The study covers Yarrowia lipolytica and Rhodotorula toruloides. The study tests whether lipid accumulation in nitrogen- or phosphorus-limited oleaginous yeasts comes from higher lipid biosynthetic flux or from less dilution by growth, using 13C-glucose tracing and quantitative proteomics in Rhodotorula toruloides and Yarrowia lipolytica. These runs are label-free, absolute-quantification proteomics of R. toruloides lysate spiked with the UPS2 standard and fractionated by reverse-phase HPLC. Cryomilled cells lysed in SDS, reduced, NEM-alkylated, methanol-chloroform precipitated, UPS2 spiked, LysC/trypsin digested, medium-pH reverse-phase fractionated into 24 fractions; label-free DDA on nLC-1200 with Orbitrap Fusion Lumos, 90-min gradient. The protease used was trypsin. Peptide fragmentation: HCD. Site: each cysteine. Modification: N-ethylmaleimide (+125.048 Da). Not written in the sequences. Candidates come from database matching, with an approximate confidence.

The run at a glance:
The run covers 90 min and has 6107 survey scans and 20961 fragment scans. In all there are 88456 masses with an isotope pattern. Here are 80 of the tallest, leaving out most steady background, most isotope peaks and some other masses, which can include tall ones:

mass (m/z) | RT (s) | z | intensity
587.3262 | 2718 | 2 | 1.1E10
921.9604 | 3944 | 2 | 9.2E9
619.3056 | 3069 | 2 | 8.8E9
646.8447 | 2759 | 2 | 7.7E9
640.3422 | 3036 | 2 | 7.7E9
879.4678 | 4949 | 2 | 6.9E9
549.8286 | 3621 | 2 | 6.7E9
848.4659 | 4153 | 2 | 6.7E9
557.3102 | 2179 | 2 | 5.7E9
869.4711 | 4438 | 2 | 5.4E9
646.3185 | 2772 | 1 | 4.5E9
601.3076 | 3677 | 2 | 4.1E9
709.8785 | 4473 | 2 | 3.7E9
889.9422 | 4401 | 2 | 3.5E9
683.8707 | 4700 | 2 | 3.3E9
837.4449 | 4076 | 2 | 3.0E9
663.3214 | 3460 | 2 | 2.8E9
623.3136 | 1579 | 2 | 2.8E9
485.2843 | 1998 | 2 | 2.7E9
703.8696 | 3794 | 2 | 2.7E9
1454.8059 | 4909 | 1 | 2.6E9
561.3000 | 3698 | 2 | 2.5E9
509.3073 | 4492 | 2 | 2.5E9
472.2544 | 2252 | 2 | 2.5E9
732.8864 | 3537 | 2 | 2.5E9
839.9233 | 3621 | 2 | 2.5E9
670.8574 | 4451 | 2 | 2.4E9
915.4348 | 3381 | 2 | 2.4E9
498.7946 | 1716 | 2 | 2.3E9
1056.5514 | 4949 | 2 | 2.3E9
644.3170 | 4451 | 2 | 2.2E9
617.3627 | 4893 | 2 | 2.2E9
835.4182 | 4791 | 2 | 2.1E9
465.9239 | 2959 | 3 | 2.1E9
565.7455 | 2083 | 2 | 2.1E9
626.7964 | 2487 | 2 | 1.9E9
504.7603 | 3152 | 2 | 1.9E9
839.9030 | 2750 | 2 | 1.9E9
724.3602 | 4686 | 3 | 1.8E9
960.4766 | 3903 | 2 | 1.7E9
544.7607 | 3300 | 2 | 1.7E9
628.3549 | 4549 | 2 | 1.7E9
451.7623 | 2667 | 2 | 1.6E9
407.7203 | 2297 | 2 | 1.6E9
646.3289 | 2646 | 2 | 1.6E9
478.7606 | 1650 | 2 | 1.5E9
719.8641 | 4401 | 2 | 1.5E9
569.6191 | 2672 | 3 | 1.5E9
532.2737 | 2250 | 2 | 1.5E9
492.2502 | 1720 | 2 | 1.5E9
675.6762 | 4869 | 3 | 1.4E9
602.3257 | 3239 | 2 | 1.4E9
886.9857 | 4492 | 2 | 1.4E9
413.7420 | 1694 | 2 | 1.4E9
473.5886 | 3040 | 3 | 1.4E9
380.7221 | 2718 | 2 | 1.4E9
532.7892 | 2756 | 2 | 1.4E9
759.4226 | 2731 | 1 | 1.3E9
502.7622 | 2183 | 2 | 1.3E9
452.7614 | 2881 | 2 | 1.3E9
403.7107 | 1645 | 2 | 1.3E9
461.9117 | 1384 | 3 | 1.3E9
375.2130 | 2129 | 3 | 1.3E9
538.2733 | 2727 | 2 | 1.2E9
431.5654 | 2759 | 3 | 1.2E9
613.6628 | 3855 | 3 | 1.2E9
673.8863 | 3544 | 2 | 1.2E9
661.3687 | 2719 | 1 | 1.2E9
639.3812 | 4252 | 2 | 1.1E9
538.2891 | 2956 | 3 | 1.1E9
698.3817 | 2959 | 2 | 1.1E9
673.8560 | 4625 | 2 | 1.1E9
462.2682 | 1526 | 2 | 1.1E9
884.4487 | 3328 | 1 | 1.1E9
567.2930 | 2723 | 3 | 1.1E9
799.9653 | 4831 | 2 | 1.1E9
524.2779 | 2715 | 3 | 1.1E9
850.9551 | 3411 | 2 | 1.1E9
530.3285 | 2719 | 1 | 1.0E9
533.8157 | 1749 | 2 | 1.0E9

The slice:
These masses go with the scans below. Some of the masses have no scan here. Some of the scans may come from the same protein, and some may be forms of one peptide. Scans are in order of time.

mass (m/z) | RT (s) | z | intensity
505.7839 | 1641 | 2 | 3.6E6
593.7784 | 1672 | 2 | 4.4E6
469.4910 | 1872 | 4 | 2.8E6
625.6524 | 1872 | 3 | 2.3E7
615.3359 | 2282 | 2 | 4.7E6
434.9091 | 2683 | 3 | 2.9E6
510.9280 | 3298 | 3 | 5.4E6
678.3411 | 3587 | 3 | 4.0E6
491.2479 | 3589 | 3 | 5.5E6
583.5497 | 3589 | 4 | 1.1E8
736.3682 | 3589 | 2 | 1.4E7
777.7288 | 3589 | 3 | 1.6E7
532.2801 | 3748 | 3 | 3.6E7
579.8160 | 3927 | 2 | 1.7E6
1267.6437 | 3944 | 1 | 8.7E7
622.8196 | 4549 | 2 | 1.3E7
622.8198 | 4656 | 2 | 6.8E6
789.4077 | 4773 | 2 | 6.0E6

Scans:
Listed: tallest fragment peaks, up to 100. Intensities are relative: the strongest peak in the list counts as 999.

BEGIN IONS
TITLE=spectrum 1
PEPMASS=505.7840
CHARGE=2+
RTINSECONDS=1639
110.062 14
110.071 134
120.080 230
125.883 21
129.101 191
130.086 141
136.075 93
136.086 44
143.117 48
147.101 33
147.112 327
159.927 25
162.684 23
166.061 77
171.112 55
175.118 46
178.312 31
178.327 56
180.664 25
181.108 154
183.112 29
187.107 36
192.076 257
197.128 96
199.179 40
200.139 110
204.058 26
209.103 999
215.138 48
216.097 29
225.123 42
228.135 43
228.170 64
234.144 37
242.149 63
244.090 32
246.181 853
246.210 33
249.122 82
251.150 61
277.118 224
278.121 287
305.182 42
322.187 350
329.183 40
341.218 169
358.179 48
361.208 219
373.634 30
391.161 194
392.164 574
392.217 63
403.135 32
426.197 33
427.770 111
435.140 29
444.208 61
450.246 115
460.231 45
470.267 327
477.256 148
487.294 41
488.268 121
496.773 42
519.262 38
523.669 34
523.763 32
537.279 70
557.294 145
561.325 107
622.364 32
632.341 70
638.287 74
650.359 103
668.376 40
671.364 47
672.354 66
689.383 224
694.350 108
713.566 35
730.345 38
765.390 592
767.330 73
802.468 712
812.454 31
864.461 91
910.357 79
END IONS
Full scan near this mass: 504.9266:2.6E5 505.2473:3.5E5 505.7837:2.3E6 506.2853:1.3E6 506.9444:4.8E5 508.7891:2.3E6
Assignment: AHLQSLN(deam)VK
Confidence: confident, 99%
Source protein: Adenosylhomocysteinase (AAT19DRAFT_12912, A0A2T0AD12)
Assignments:
- Imm-H, 110.07
- y1-H2O+, 129.10
- y1-NH3+, 130.09
- y1+, 147.11
- a2+, 181.11
- b2+, 209.10
- int QS, 216.10
- y2-H2O+, 228.17
- int LQ, 242.15
- y2+, 246.18
- int HL, 251.15
- b3+, 322.19
- int LQS, 329.18
- y3+, 361.21
- int QSLN(deam), 444.21
- b4+, 450.25
- y8++, 470.27
- b5+, 537.28
- y5+, 561.33
- a6+, 622.36
- b6+, 650.36
- y6-NH3+, 672.35
- y6+, 689.38
- b7+, 765.39
- y7+, 802.47
- b8+, 864.46

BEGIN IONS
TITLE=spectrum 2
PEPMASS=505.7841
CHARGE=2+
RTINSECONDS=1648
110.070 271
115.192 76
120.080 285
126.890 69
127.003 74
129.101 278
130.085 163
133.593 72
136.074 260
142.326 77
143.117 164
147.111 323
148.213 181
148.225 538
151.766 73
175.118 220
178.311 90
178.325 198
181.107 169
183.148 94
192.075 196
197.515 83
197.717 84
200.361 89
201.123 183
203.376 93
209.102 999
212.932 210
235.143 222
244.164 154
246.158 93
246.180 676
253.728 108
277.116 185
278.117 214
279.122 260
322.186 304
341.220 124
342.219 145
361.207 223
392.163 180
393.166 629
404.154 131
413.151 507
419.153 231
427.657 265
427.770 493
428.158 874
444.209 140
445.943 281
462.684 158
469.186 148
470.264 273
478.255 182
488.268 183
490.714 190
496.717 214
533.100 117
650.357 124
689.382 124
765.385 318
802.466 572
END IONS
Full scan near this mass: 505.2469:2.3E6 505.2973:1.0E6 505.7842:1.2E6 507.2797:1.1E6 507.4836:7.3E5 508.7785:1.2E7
The same precursor as scan 1 and at about the same time. Shared peaks include that scan's b6+, b7+, y1+, y2+, y3+, y6+, y7+ and y8++.
Assignment: AHLQSLN(deam)VK
Confidence: confident, 98%
Source protein: Adenosylhomocysteinase (AAT19DRAFT_12912, A0A2T0AD12)
Assignments:
- Imm-H, 110.07
- y1-H2O+, 129.10
- y1-NH3+, 130.09
- y1+, 147.11
- a2+, 181.11
- b2+, 209.10
- y2+, 246.18
- b3+, 322.19
- y3+, 361.21
- int QSLN(deam), 444.21
- y8++, 470.26
- b6+, 650.36
- y6+, 689.38
- b7+, 765.39
- y7+, 802.47

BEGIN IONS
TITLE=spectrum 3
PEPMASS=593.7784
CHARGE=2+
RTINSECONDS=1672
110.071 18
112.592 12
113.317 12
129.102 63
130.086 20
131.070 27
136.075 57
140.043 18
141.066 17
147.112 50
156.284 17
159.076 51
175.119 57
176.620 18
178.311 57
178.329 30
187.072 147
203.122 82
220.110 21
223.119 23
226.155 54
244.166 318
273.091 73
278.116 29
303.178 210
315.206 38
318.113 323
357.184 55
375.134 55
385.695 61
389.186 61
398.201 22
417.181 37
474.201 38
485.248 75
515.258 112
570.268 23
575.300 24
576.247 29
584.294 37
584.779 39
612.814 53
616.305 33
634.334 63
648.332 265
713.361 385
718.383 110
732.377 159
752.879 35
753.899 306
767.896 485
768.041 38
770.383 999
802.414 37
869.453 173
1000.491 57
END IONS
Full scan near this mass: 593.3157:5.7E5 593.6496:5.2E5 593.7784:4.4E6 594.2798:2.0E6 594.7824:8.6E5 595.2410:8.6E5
Assignment: GEMVGPTPDQR
Confidence: confident, 99%
Source protein: Mitochondrial protein Pet127-domain containing protein (FGENESH: predicted gene_5.397, A0A0K3CIE5)
Assignments:
- a2+, 159.08
- y1+, 175.12
- b2+, 187.07
- y2+, 303.18
- b3+, 318.11
- y6++, 357.18
- y7++, 385.70
- a4+, 389.19
- b4+, 417.18
- b5+, 474.20
- y4+, 515.26
- parent-H2O++, 584.78
- y5+, 616.31
- y6+, 713.36
- y7+, 770.38
- y8+, 869.45
- y9+, 1000.49

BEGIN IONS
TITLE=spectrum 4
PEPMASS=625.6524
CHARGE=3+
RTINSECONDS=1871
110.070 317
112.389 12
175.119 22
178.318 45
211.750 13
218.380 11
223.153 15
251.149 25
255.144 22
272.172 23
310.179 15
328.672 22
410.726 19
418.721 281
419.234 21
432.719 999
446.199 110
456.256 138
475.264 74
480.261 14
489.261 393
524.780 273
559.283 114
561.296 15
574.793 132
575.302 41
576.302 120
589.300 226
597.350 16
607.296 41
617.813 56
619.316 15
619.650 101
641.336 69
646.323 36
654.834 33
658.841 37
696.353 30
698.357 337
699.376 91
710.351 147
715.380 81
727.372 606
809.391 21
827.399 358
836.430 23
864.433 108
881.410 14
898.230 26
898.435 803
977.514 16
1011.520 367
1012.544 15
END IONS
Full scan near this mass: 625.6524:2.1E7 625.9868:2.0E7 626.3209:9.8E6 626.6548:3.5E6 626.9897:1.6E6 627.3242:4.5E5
Assignment: SRSDIPAHLAEGGQPSPR
Confidence: confident, 99%
Source protein: Mitochondrial protein Pet127-domain containing protein (FGENESH: predicted gene_5.397, A0A0K3CIE5)
Assignments:
- Imm-H, 110.07
- y1+, 175.12
- int HL-CO, 223.15
- int HL, 251.15
- y2-NH3+, 255.14
- y2+, 272.17
- b6++, 328.67
- b8++, 432.72
- b4+, 446.20
- y4+, 456.26
- b9-H2O++, 480.26
- b9++, 489.26
- b10++, 524.78
- b5+, 559.28
- y11++, 574.79
- b11++, 589.30
- b12++, 617.81
- int PAHLAE, 619.32
- parent-H2O+++, 619.65
- y6+, 641.34
- b13++, 646.32
- y13++, 658.84
- y7+, 698.36
- a7+, 699.38
- b14++, 710.35
- y14++, 715.38
- b7+, 727.37
- y8-H2O+, 809.39
- y8+, 827.40
- b8+, 864.43
- y9-NH3+, 881.41
- y9+, 898.44
- b9+, 977.51
- y10+, 1011.52

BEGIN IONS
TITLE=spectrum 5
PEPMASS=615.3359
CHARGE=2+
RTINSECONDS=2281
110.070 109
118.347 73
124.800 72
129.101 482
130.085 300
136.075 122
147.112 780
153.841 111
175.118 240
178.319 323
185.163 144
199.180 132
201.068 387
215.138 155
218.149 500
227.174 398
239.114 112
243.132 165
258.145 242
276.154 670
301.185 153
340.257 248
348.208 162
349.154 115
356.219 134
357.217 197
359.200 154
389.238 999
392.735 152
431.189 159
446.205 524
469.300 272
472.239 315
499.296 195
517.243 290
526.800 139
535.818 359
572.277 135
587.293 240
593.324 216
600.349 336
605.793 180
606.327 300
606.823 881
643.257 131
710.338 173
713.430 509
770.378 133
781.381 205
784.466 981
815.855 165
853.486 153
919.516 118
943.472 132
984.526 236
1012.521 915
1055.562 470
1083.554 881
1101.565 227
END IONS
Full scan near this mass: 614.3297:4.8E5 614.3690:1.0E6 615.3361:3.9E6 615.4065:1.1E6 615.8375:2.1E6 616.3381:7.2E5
Assignment: RTLQTLACAK
Confidence: confident, 99%
Source protein: RHTO0S03e00342g1_1 (RHTO0S_03e00342g, A0A061AJU4)
Assignments:
- y1-H2O+, 129.10
- y1-NH3+, 130.09
- y1+, 147.11
- int TL, 215.14
- y2+, 218.15
- b6-H2O++, 348.21
- b6++, 357.22
- b7++, 392.74
- y3+, 446.21
- b4+, 499.30
- y4+, 517.24
- b5+, 600.35
- parent-H2O++, 606.33
- parent-NH3++, 606.82
- b6+, 713.43
- b7+, 784.47
- a8+, 984.53
- b8+, 1012.52
- y9-H2O+, 1055.56
- b9+, 1083.55

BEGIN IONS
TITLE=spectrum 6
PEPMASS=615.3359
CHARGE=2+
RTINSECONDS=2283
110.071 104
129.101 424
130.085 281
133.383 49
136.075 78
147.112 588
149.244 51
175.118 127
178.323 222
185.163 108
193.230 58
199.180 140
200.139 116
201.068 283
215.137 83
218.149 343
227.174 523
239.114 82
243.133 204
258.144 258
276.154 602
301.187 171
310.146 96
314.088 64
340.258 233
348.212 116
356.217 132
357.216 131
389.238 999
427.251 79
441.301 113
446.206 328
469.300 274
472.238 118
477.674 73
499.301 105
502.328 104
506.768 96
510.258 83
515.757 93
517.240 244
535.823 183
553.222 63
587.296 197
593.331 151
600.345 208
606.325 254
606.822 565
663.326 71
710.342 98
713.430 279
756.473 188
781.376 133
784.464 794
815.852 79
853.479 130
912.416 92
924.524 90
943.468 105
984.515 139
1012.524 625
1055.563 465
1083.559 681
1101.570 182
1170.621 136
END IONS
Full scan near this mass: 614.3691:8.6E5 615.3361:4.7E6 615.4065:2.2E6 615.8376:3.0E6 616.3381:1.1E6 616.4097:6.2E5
Same precursor as scan 5 and at about the same time. The peaks in common include that scan's b6++, b7+, b8+, b9+, y1+, y2+, y3+ and y4+.
Assignment: RTLQTLACAK
Confidence: confident, 99%
Source protein: RHTO0S03e00342g1_1 (RHTO0S_03e00342g, A0A061AJU4)
Assignments:
- y1-H2O+, 129.10
- y1-NH3+, 130.09
- y1+, 147.11
- y2-H2O+, 200.14
- int TL, 215.14
- y2+, 218.15
- b6-H2O++, 348.21
- b6++, 357.22
- y3+, 446.21
- b4+, 499.30
- b8++, 506.77
- y4+, 517.24
- b5+, 600.35
- parent-H2O++, 606.33
- parent-NH3++, 606.82
- b6+, 713.43
- a7+, 756.47
- b7+, 784.46
- b8+, 1012.52
- y9-H2O+, 1055.56
- b9+, 1083.56

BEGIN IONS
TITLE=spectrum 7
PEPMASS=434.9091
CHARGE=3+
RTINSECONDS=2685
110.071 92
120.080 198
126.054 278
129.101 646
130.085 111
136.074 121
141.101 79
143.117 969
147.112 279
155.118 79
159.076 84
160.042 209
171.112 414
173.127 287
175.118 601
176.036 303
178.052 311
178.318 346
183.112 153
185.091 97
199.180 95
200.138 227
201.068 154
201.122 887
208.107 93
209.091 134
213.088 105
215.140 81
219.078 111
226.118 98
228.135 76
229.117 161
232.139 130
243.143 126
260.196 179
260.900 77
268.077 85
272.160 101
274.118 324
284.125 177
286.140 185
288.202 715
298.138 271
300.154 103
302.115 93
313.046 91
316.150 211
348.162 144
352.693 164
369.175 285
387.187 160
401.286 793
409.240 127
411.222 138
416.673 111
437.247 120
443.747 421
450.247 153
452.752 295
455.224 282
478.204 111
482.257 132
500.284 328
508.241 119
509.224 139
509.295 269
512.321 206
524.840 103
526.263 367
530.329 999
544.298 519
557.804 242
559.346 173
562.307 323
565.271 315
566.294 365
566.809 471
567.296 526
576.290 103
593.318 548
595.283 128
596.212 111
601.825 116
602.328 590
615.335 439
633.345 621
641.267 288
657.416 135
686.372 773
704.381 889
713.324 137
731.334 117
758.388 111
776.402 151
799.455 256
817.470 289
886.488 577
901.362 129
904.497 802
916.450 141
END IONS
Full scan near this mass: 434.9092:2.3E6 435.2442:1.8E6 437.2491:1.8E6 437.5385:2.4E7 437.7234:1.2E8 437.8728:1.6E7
Assignment: VADISLAAW(ox)GRK
Confidence: likely, 70%
Could also be: another sequence or form [unlikely, 30%]
Source protein: Adenosylhomocysteinase (AAT19DRAFT_12912, A0A2T0AD12), if the peptide is right
Assignments:
- y1-H2O+, 129.10
- y1-NH3+, 130.09
- a2+, 143.12
- y1+, 147.11
- b2+, 171.11
- int SLA, 272.16
- b3+, 286.14
- int DIS-H2O, 298.14
- int ADI, 300.15
- int DIS, 316.15
- y6++, 352.69
- int ADIS, 387.19
- y7++, 409.24
- y8-H2O++, 443.75
- y8++, 452.75
- y9-H2O++, 500.28
- y9++, 509.30
- y4-H2O+, 544.30
- y10-H2O++, 557.80
- y4+, 562.31
- y10++, 566.81
- y11-H2O++, 593.32
- y11++, 602.33
- y5+, 633.35
- y6+, 704.38
- y7+, 817.47
- y8-H2O+, 886.49
- y8+, 904.50

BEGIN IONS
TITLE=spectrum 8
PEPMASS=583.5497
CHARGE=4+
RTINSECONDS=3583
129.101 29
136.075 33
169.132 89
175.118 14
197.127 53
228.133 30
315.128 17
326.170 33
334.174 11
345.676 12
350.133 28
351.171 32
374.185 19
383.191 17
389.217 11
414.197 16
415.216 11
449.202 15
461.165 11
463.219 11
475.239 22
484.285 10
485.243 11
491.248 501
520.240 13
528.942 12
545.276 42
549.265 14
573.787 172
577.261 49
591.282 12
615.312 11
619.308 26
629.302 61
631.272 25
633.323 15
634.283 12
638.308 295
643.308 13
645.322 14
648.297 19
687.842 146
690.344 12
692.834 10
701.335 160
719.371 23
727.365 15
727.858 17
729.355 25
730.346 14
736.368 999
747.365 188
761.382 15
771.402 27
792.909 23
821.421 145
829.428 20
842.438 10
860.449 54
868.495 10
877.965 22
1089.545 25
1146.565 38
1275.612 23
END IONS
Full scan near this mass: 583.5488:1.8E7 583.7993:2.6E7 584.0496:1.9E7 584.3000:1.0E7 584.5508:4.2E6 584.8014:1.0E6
Assignment: VQADYLGLPVEGPYKPEHYR
Confidence: confident, 99%
Source protein: Adenosylhomocysteinase (AAT19DRAFT_12912, A0A2T0AD12)
Assignments:
- Imm-Y, 136.08
- int PV-CO, 169.13
- y1+, 175.12
- int PV, 197.13
- b2+, 228.13
- int QAD, 315.13
- int PVE, 326.17
- int YLG, 334.17
- int ADY, 350.13
- y5++, 351.17
- int PVEG, 383.19
- int PYK, 389.22
- b4+, 414.20
- y6++, 415.22
- int DYLG, 449.20
- int ADYL, 463.22
- y3+, 475.24
- y12+++, 491.25
- y13+++, 528.94
- y8++, 545.28
- a5+, 549.27
- y9++, 573.79
- b5+, 577.26
- int PYKPE, 615.31
- y10-H2O++, 629.30
- y10++, 638.31
- int PVEGPY, 643.31
- y11++, 687.84
- b6+, 690.34
- y5+, 701.34
- a7+, 719.37
- y12-H2O++, 727.37
- y12-NH3++, 727.86
- b7-H2O+, 729.36
- y12++, 736.37
- b7+, 747.37
- y13++, 792.91
- y14++, 821.42
- y6+, 829.43
- b8-H2O+, 842.44
- b8+, 860.45
- y15++, 877.97
- y8+, 1089.55
- y9+, 1146.57
- y10+, 1275.61

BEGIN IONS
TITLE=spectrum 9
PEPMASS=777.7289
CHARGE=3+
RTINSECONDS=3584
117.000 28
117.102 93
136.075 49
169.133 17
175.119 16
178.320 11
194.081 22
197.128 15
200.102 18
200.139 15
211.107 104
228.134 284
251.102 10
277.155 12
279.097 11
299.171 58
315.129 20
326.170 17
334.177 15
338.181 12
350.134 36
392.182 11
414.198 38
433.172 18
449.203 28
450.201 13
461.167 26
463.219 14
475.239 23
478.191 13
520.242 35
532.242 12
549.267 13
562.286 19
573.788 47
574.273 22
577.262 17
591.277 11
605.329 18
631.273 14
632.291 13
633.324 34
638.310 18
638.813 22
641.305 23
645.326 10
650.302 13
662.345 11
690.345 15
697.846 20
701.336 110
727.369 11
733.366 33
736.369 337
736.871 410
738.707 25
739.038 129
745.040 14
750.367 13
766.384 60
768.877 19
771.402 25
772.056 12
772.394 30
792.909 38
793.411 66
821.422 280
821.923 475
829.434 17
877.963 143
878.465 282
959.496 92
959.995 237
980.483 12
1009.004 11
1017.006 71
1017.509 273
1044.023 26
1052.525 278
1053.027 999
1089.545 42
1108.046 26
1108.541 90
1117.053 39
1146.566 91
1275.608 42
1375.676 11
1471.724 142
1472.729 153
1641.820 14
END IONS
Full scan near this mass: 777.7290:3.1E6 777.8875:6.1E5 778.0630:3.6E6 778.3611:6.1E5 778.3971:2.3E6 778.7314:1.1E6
Same neutral mass as scan 8, in a different charge state and at about the same time. Recurring here: that scan's y9+, y9++, y10+, y10++, y12++, y13++, y14++ and y15++.
Assignment: VQADYLGLPVEGPYKPEHYR
Confidence: confident, 99%
Source protein: Adenosylhomocysteinase (AAT19DRAFT_12912, A0A2T0AD12)
Assignments:
- Imm-Y, 136.08
- y1+, 175.12
- a2+, 200.14
- b2-NH3+, 211.11
- b2+, 228.13
- b3+, 299.17
- int QAD, 315.13
- int PVE, 326.17
- int YLG, 334.18
- y2+, 338.18
- int ADY, 350.13
- int DYL, 392.18
- b4+, 414.20
- int DYLG, 449.20
- int ADYL, 463.22
- y3+, 475.24
- int QADY, 478.19
- a5+, 549.27
- y9++, 573.79
- b5+, 577.26
- y10++, 638.31
- y10++ iso1, 638.81
- a6+, 662.35
- b6+, 690.35
- y5+, 701.34
- y12-H2O++, 727.37
- y12++, 736.37
- y12++ iso1, 736.87
- parent-NH3+++, 772.06
- parent-NH3+++ iso1, 772.39
- y13++, 792.91
- y13++ iso1, 793.41
- y14++, 821.42
- y14++ iso1, 821.92
- y6+, 829.43
- y15++, 877.96
- y15++ iso1, 878.47
- y16++, 959.50
- y17++, 1017.01
- y18-NH3++, 1044.02
- y18++, 1052.53
- y8+, 1089.55
- y19-NH3++, 1108.05
- y9+, 1146.57
- y10+, 1275.61
- y12+, 1471.72
- y12+ iso1, 1472.73
- y14+, 1641.82

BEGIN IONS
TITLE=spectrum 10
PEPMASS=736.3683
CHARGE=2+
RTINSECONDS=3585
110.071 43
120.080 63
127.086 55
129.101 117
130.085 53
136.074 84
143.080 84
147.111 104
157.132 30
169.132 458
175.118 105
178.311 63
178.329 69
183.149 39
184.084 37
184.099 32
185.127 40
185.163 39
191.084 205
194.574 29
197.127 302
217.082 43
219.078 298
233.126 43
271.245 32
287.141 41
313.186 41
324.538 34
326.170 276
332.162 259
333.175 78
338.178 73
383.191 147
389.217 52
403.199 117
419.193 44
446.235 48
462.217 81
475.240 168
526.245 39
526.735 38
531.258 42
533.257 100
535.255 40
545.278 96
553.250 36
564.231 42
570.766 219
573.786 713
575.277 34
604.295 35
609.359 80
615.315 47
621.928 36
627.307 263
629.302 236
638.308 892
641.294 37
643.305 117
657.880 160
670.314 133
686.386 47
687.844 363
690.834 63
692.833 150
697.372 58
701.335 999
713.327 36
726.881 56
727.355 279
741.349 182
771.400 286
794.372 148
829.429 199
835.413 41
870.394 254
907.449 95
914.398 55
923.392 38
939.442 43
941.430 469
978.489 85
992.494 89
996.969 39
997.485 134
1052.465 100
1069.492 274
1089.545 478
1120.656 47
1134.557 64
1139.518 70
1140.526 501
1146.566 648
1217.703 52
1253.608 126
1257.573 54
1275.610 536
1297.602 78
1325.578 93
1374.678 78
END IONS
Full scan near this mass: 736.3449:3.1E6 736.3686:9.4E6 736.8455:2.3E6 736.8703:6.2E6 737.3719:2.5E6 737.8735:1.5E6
Relative to scan 9, this peptide measures about 859.44 Da lighter. The two peak together, so the shorter may have broken off the longer in the ion source. Recurring here: scan 9's y3+, y5+, y6+, y8+, y9+, y9++, y10+ and y10++.
Assignment: PVEGPYKPEHYR
Confidence: confident, 99%
Source protein: Adenosylhomocysteinase (AAT19DRAFT_12912, A0A2T0AD12)
Assignments:
- Imm-H, 110.07
- Imm-Y, 136.07
- a2+, 169.13
- y1+, 175.12
- b2+, 197.13
- b3+, 326.17
- y2+, 338.18
- b4+, 383.19
- int PYK, 389.22
- y3+, 475.24
- y8++, 545.28
- y9++, 573.79
- a6+, 615.32
- y10-H2O++, 629.30
- y10++, 638.31
- b6+, 643.31
- y11++, 687.84
- y5+, 701.34
- parent-H2O++, 727.36
- b7+, 771.40
- y6+, 829.43
- y7+, 992.49
- b9+, 997.49
- y8+, 1089.55
- b10+, 1134.56
- y9+, 1146.57
- y10+, 1275.61
- b11+, 1297.60
- y11+, 1374.68

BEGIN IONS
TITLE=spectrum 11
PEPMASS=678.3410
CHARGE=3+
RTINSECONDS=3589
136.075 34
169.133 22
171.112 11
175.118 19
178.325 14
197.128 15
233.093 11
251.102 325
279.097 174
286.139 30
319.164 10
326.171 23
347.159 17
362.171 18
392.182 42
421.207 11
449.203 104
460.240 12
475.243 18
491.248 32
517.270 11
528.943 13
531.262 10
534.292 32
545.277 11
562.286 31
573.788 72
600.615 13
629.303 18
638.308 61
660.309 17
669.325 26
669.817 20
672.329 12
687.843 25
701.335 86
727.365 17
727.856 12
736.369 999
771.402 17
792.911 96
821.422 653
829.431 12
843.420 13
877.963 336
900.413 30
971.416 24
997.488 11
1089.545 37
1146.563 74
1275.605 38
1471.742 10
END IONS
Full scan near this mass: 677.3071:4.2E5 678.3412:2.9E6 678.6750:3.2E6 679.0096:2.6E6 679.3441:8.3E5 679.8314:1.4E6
Relative to scan 9, this peptide measures about 298.16 Da lighter. Recurring here: scan 9's y9++, y10+, y10++, y12+, y12++, y13++, y14++ and y15++. Moved by the same mass: scan 9's b5+ to 279.10 (b2+ here), b6+ to 392.18 (b3+ here).
Assignment: DYLGLPVEGPYKPEHYR
Confidence: confident, 99%
Source protein: Adenosylhomocysteinase (AAT19DRAFT_12912, A0A2T0AD12)
Assignments:
- Imm-Y, 136.08
- int PV-CO, 169.13
- int LG, 171.11
- y1+, 175.12
- int PV, 197.13
- a2+, 251.10
- b2+, 279.10
- int VEG, 286.14
- int PVE, 326.17
- b3+, 392.18
- a4+, 421.21
- b4+, 449.20
- y3+, 475.24
- a5+, 534.29
- y8++, 545.28
- b5+, 562.29
- y9++, 573.79
- y10-H2O++, 629.30
- y10++, 638.31
- y11++, 687.84
- y5+, 701.34
- y12-H2O++, 727.37
- y12-NH3++, 727.86
- y12++, 736.37
- y13++, 792.91
- y14++, 821.42
- y6+, 829.43
- y15++, 877.96
- y8+, 1089.55
- y9+, 1146.56
- y10+, 1275.61
- y12+, 1471.74

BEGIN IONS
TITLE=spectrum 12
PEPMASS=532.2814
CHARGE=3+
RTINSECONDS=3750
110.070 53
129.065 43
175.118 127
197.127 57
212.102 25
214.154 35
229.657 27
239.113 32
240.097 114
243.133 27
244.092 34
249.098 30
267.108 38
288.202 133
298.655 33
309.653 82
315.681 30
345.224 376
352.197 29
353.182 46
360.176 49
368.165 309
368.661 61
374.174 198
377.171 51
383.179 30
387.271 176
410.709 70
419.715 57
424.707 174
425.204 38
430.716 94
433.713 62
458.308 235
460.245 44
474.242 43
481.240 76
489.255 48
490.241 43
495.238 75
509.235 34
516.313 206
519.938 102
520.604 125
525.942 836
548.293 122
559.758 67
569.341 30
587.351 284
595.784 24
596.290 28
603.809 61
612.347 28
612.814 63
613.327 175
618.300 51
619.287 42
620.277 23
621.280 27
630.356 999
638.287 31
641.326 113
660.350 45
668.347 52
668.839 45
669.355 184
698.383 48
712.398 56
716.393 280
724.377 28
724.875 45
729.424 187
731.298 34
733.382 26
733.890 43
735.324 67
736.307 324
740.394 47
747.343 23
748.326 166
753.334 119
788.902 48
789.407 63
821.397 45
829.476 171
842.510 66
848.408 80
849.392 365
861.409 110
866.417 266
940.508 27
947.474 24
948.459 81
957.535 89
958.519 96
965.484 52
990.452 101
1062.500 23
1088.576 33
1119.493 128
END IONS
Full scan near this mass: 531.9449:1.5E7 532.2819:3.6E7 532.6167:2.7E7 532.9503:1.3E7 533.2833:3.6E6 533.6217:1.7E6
Assignment: QLQHMDLVNEVIR
Confidence: confident, 98%
Source protein: RHTO0S03e00342g1_1 (RHTO0S_03e00342g, A0A061AJU4)
Assignments:
- Imm-H, 110.07
- y1+, 175.12
- a2+, 214.15
- int NE, 244.09
- y2+, 288.20
- y5++, 315.68
- b3-H2O+, 352.20
- b3-NH3+, 353.18
- b6-H2O++, 368.17
- b6-NH3++, 368.66
- b6++, 377.17
- y3+, 387.27
- b7-H2O++, 424.71
- b7-NH3++, 425.20
- b7++, 433.71
- b8-H2O++, 474.24
- b4-H2O+, 489.26
- b4-NH3+, 490.24
- y4+, 516.31
- b10-H2O++, 595.78
- b10-H2O++ iso1, 596.29
- y5-H2O+, 612.35
- y10++, 613.33
- b5-NH3+, 621.28
- y5+, 630.36
- y11-H2O++, 668.35
- y11-NH3++, 668.84
- y6-NH3+, 712.40
- y6+, 729.42
- y12++, 733.89
- b6-H2O+, 735.32
- b6-NH3+, 736.31
- b6+, 753.33
- y7+, 842.51
- b7-H2O+, 848.41
- b7-NH3+, 849.39
- b7+, 866.42
- y8-NH3+, 940.51
- b8-H2O+, 947.47
- b8-NH3+, 948.46
- y8+, 957.54
- b8+, 965.48
- b9-NH3+, 1062.50
- y9+, 1088.58
Apparently also in the isolation window: QQLEHELEEIGIR, 3+, precursor 531.94. Ions: y3+ 345.22, y4+ 458.31, y5+ 587.35, y6+ 716.39, y7+ 829.48, y8+ 958.52

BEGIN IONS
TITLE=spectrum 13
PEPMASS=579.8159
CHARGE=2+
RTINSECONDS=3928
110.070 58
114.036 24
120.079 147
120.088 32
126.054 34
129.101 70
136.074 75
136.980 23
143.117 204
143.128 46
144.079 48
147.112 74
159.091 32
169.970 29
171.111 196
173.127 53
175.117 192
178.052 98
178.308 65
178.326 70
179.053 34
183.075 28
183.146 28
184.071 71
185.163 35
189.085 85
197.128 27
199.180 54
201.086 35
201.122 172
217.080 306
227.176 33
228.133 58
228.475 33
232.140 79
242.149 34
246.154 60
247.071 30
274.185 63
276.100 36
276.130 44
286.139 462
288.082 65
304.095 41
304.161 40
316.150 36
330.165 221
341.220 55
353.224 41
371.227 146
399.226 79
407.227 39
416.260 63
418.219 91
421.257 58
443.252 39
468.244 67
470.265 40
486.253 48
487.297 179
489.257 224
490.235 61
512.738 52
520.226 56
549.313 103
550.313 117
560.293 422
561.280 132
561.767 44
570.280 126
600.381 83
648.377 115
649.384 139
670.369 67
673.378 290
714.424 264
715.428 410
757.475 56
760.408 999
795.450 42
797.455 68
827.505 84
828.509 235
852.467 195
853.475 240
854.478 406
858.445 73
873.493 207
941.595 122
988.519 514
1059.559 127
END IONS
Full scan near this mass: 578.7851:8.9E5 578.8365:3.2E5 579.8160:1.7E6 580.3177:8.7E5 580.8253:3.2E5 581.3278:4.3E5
Assignment: VADISLAAWGR
Confidence: confident, 99%
Source protein: Adenosylhomocysteinase (AAT19DRAFT_12912, A0A2T0AD12)
Assignments:
- a2+, 143.12
- Imm-W, 159.09
- b2+, 171.11
- y1+, 175.12
- y2+, 232.14
- b3+, 286.14
- int DIS, 316.15
- a4+, 371.23
- b4+, 399.23
- y3+, 418.22
- b5-H2O+, 468.24
- b5+, 486.25
- y4+, 489.26
- y5+, 560.29
- b7+, 670.37
- y6+, 673.38
- y7+, 760.41
- y8+, 873.49
- y9+, 988.52
- y10+, 1059.56
Apparently also in the isolation window: SELINIAAVAR, 2+, precursor 578.84. Ions: b2+ 217.08, y2+ 246.15, b3+ 330.17, y4+ 416.26, b4+ 443.25, y5+ 487.30, y6+ 600.38, y7+ 714.42, y8+ 827.51

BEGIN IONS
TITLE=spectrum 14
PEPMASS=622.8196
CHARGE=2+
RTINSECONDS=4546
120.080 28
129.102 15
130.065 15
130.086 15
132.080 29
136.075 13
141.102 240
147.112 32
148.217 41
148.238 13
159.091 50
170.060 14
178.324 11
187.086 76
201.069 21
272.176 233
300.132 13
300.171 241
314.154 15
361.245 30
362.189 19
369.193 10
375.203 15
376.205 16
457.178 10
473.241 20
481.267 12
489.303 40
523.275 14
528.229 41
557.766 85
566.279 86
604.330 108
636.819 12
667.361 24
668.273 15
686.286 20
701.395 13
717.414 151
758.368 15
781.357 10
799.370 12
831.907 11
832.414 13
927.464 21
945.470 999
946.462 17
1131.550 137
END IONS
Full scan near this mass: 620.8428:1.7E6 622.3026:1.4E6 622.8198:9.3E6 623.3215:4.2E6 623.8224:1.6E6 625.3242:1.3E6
Assignment: LWCIDQTLK
Confidence: confident, 99%
Source protein: Adenosylhomocysteinase (AAT19DRAFT_12912, A0A2T0AD12)
Assignments:
- y1-H2O+, 129.10
- y1-NH3+, 130.09
- y1+, 147.11
- Imm-W, 159.09
- a2+, 272.18
- b2+, 300.17
- y3+, 361.25
- int CID, 457.18
- y7++, 473.24
- y4+, 489.30
- b3+, 528.23
- y8-NH3++, 557.77
- y8++, 566.28
- y5+, 604.33
- y6+, 717.41
- y7-H2O+, 927.46
- y7+, 945.47
- y8+, 1131.55

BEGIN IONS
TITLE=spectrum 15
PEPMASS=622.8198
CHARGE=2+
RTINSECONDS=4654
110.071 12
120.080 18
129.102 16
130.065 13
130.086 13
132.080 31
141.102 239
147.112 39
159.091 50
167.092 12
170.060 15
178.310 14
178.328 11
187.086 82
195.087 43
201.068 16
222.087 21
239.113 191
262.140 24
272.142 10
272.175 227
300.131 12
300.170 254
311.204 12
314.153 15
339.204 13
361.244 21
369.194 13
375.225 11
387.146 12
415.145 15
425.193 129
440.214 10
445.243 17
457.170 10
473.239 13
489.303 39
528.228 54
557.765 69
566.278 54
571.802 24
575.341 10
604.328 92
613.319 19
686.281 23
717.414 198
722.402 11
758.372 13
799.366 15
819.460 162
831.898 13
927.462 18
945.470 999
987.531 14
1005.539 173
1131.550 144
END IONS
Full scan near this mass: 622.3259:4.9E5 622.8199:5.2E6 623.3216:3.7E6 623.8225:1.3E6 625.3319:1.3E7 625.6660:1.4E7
The same precursor as scan 14, but 2 min later. The peaks in common include scan 14's y3+, y4+, y5+, y6+, y7+, y7++, y8+ and y8++.
Assignment: LWCIDQTLK
Confidence: confident, 99%
Source protein: Adenosylhomocysteinase (AAT19DRAFT_12912, A0A2T0AD12)
Assignments:
- y1-H2O+, 129.10
- y1-NH3+, 130.09
- y1+, 147.11
- Imm-W, 159.09
- a2+, 272.18
- b2+, 300.17
- y3+, 361.24
- int WC-CO, 387.15
- int WC, 415.15
- y7++, 473.24
- y4+, 489.30
- b3+, 528.23
- y8-NH3++, 557.77
- y8++, 566.28
- y5+, 604.33
- y6+, 717.41
- y7-H2O+, 927.46
- y7+, 945.47
- y8+, 1131.55

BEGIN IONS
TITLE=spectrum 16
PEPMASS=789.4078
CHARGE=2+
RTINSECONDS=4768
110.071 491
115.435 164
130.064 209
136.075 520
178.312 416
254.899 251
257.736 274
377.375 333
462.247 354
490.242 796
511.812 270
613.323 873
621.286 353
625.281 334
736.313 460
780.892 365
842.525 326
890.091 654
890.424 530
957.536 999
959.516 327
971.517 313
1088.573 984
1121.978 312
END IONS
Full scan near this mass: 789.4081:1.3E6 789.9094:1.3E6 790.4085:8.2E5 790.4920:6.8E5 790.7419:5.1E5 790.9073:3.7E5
Against scan 12, the neutral mass is about 17.02 Da lighter. Shared peaks include that scan's y7+, y8+, y9+ and y10++. Moved by the same mass: scan 12's b6+ to 736.31.
Assignment: (pyro)-QLQHMDLVNEVIR
Confidence: probable, 90%
Source protein: RHTO0S03e00342g1_1 (RHTO0S_03e00342g, A0A061AJU4)
Assignments:
- Imm-H, 110.07
- a4+, 462.25
- b4+, 490.24
- y10++, 613.32
- b5+, 621.29
- b6+, 736.31
- parent-NH3++, 780.89
- y7+, 842.53
- y8+, 957.54
- y9+, 1088.57

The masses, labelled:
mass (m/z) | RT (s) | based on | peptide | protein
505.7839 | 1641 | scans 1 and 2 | AHLQSLN(deam)VK | Adenosylhomocysteinase (A0A2T0AD12)
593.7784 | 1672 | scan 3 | GEMVGPTPDQR | Mitochondrial protein Pet127-domain containing protein (A0A0K3CIE5)
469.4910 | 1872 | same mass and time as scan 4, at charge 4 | SRSDIPAHLAEGGQPSPR | Mitochondrial protein Pet127-domain containing protein (A0A0K3CIE5)
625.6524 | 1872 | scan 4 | SRSDIPAHLAEGGQPSPR | Mitochondrial protein Pet127-domain containing protein (A0A0K3CIE5)
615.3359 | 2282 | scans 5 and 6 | RTLQTLACAK | RHTO0S03e00342g1_1 (A0A061AJU4)
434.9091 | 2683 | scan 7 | VADISLAAW(ox)GRK (uncertain) | Adenosylhomocysteinase (A0A2T0AD12), if the peptide is right
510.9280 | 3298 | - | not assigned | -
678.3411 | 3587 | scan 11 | DYLGLPVEGPYKPEHYR | Adenosylhomocysteinase (A0A2T0AD12)
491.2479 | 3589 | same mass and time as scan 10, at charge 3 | PVEGPYKPEHYR | Adenosylhomocysteinase (A0A2T0AD12)
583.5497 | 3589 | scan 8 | VQADYLGLPVEGPYKPEHYR | Adenosylhomocysteinase (A0A2T0AD12)
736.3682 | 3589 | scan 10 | PVEGPYKPEHYR | Adenosylhomocysteinase (A0A2T0AD12)
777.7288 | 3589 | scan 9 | VQADYLGLPVEGPYKPEHYR | Adenosylhomocysteinase (A0A2T0AD12)
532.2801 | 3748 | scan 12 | QLQHMDLVNEVIR | RHTO0S03e00342g1_1 (A0A061AJU4)
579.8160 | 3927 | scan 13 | VADISLAAWGR | Adenosylhomocysteinase (A0A2T0AD12)
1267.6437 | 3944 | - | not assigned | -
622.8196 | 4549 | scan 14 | LWCIDQTLK | Adenosylhomocysteinase (A0A2T0AD12)
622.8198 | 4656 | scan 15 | LWCIDQTLK | Adenosylhomocysteinase (A0A2T0AD12)
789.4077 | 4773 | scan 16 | (pyro)-QLQHMDLVNEVIR | RHTO0S03e00342g1_1 (A0A061AJU4)

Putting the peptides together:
- Scans 1, 2, 8, 9, 10, 11, 13, 14 and 15: 6 peptides of Adenosylhomocysteinase (AAT19DRAFT_12912, A0A2T0AD12). These scans cover residues 5-15, 107-115, 408-416 and 423-442 of its 443 residues. Scan 7 may belong here too.
- Scans 3 and 4: 2 peptides of Mitochondrial protein Pet127-domain containing protein (FGENESH: predicted gene_5.397, A0A0K3CIE5). These scans cover residues 137-147 and 248-265 of its 1017 residues.
- Scans 5, 6, 12 and 16: 2 peptides of RHTO0S03e00342g1_1 (RHTO0S_03e00342g, A0A061AJU4). These scans cover residues 737-746 and 821-833 of its 873 residues.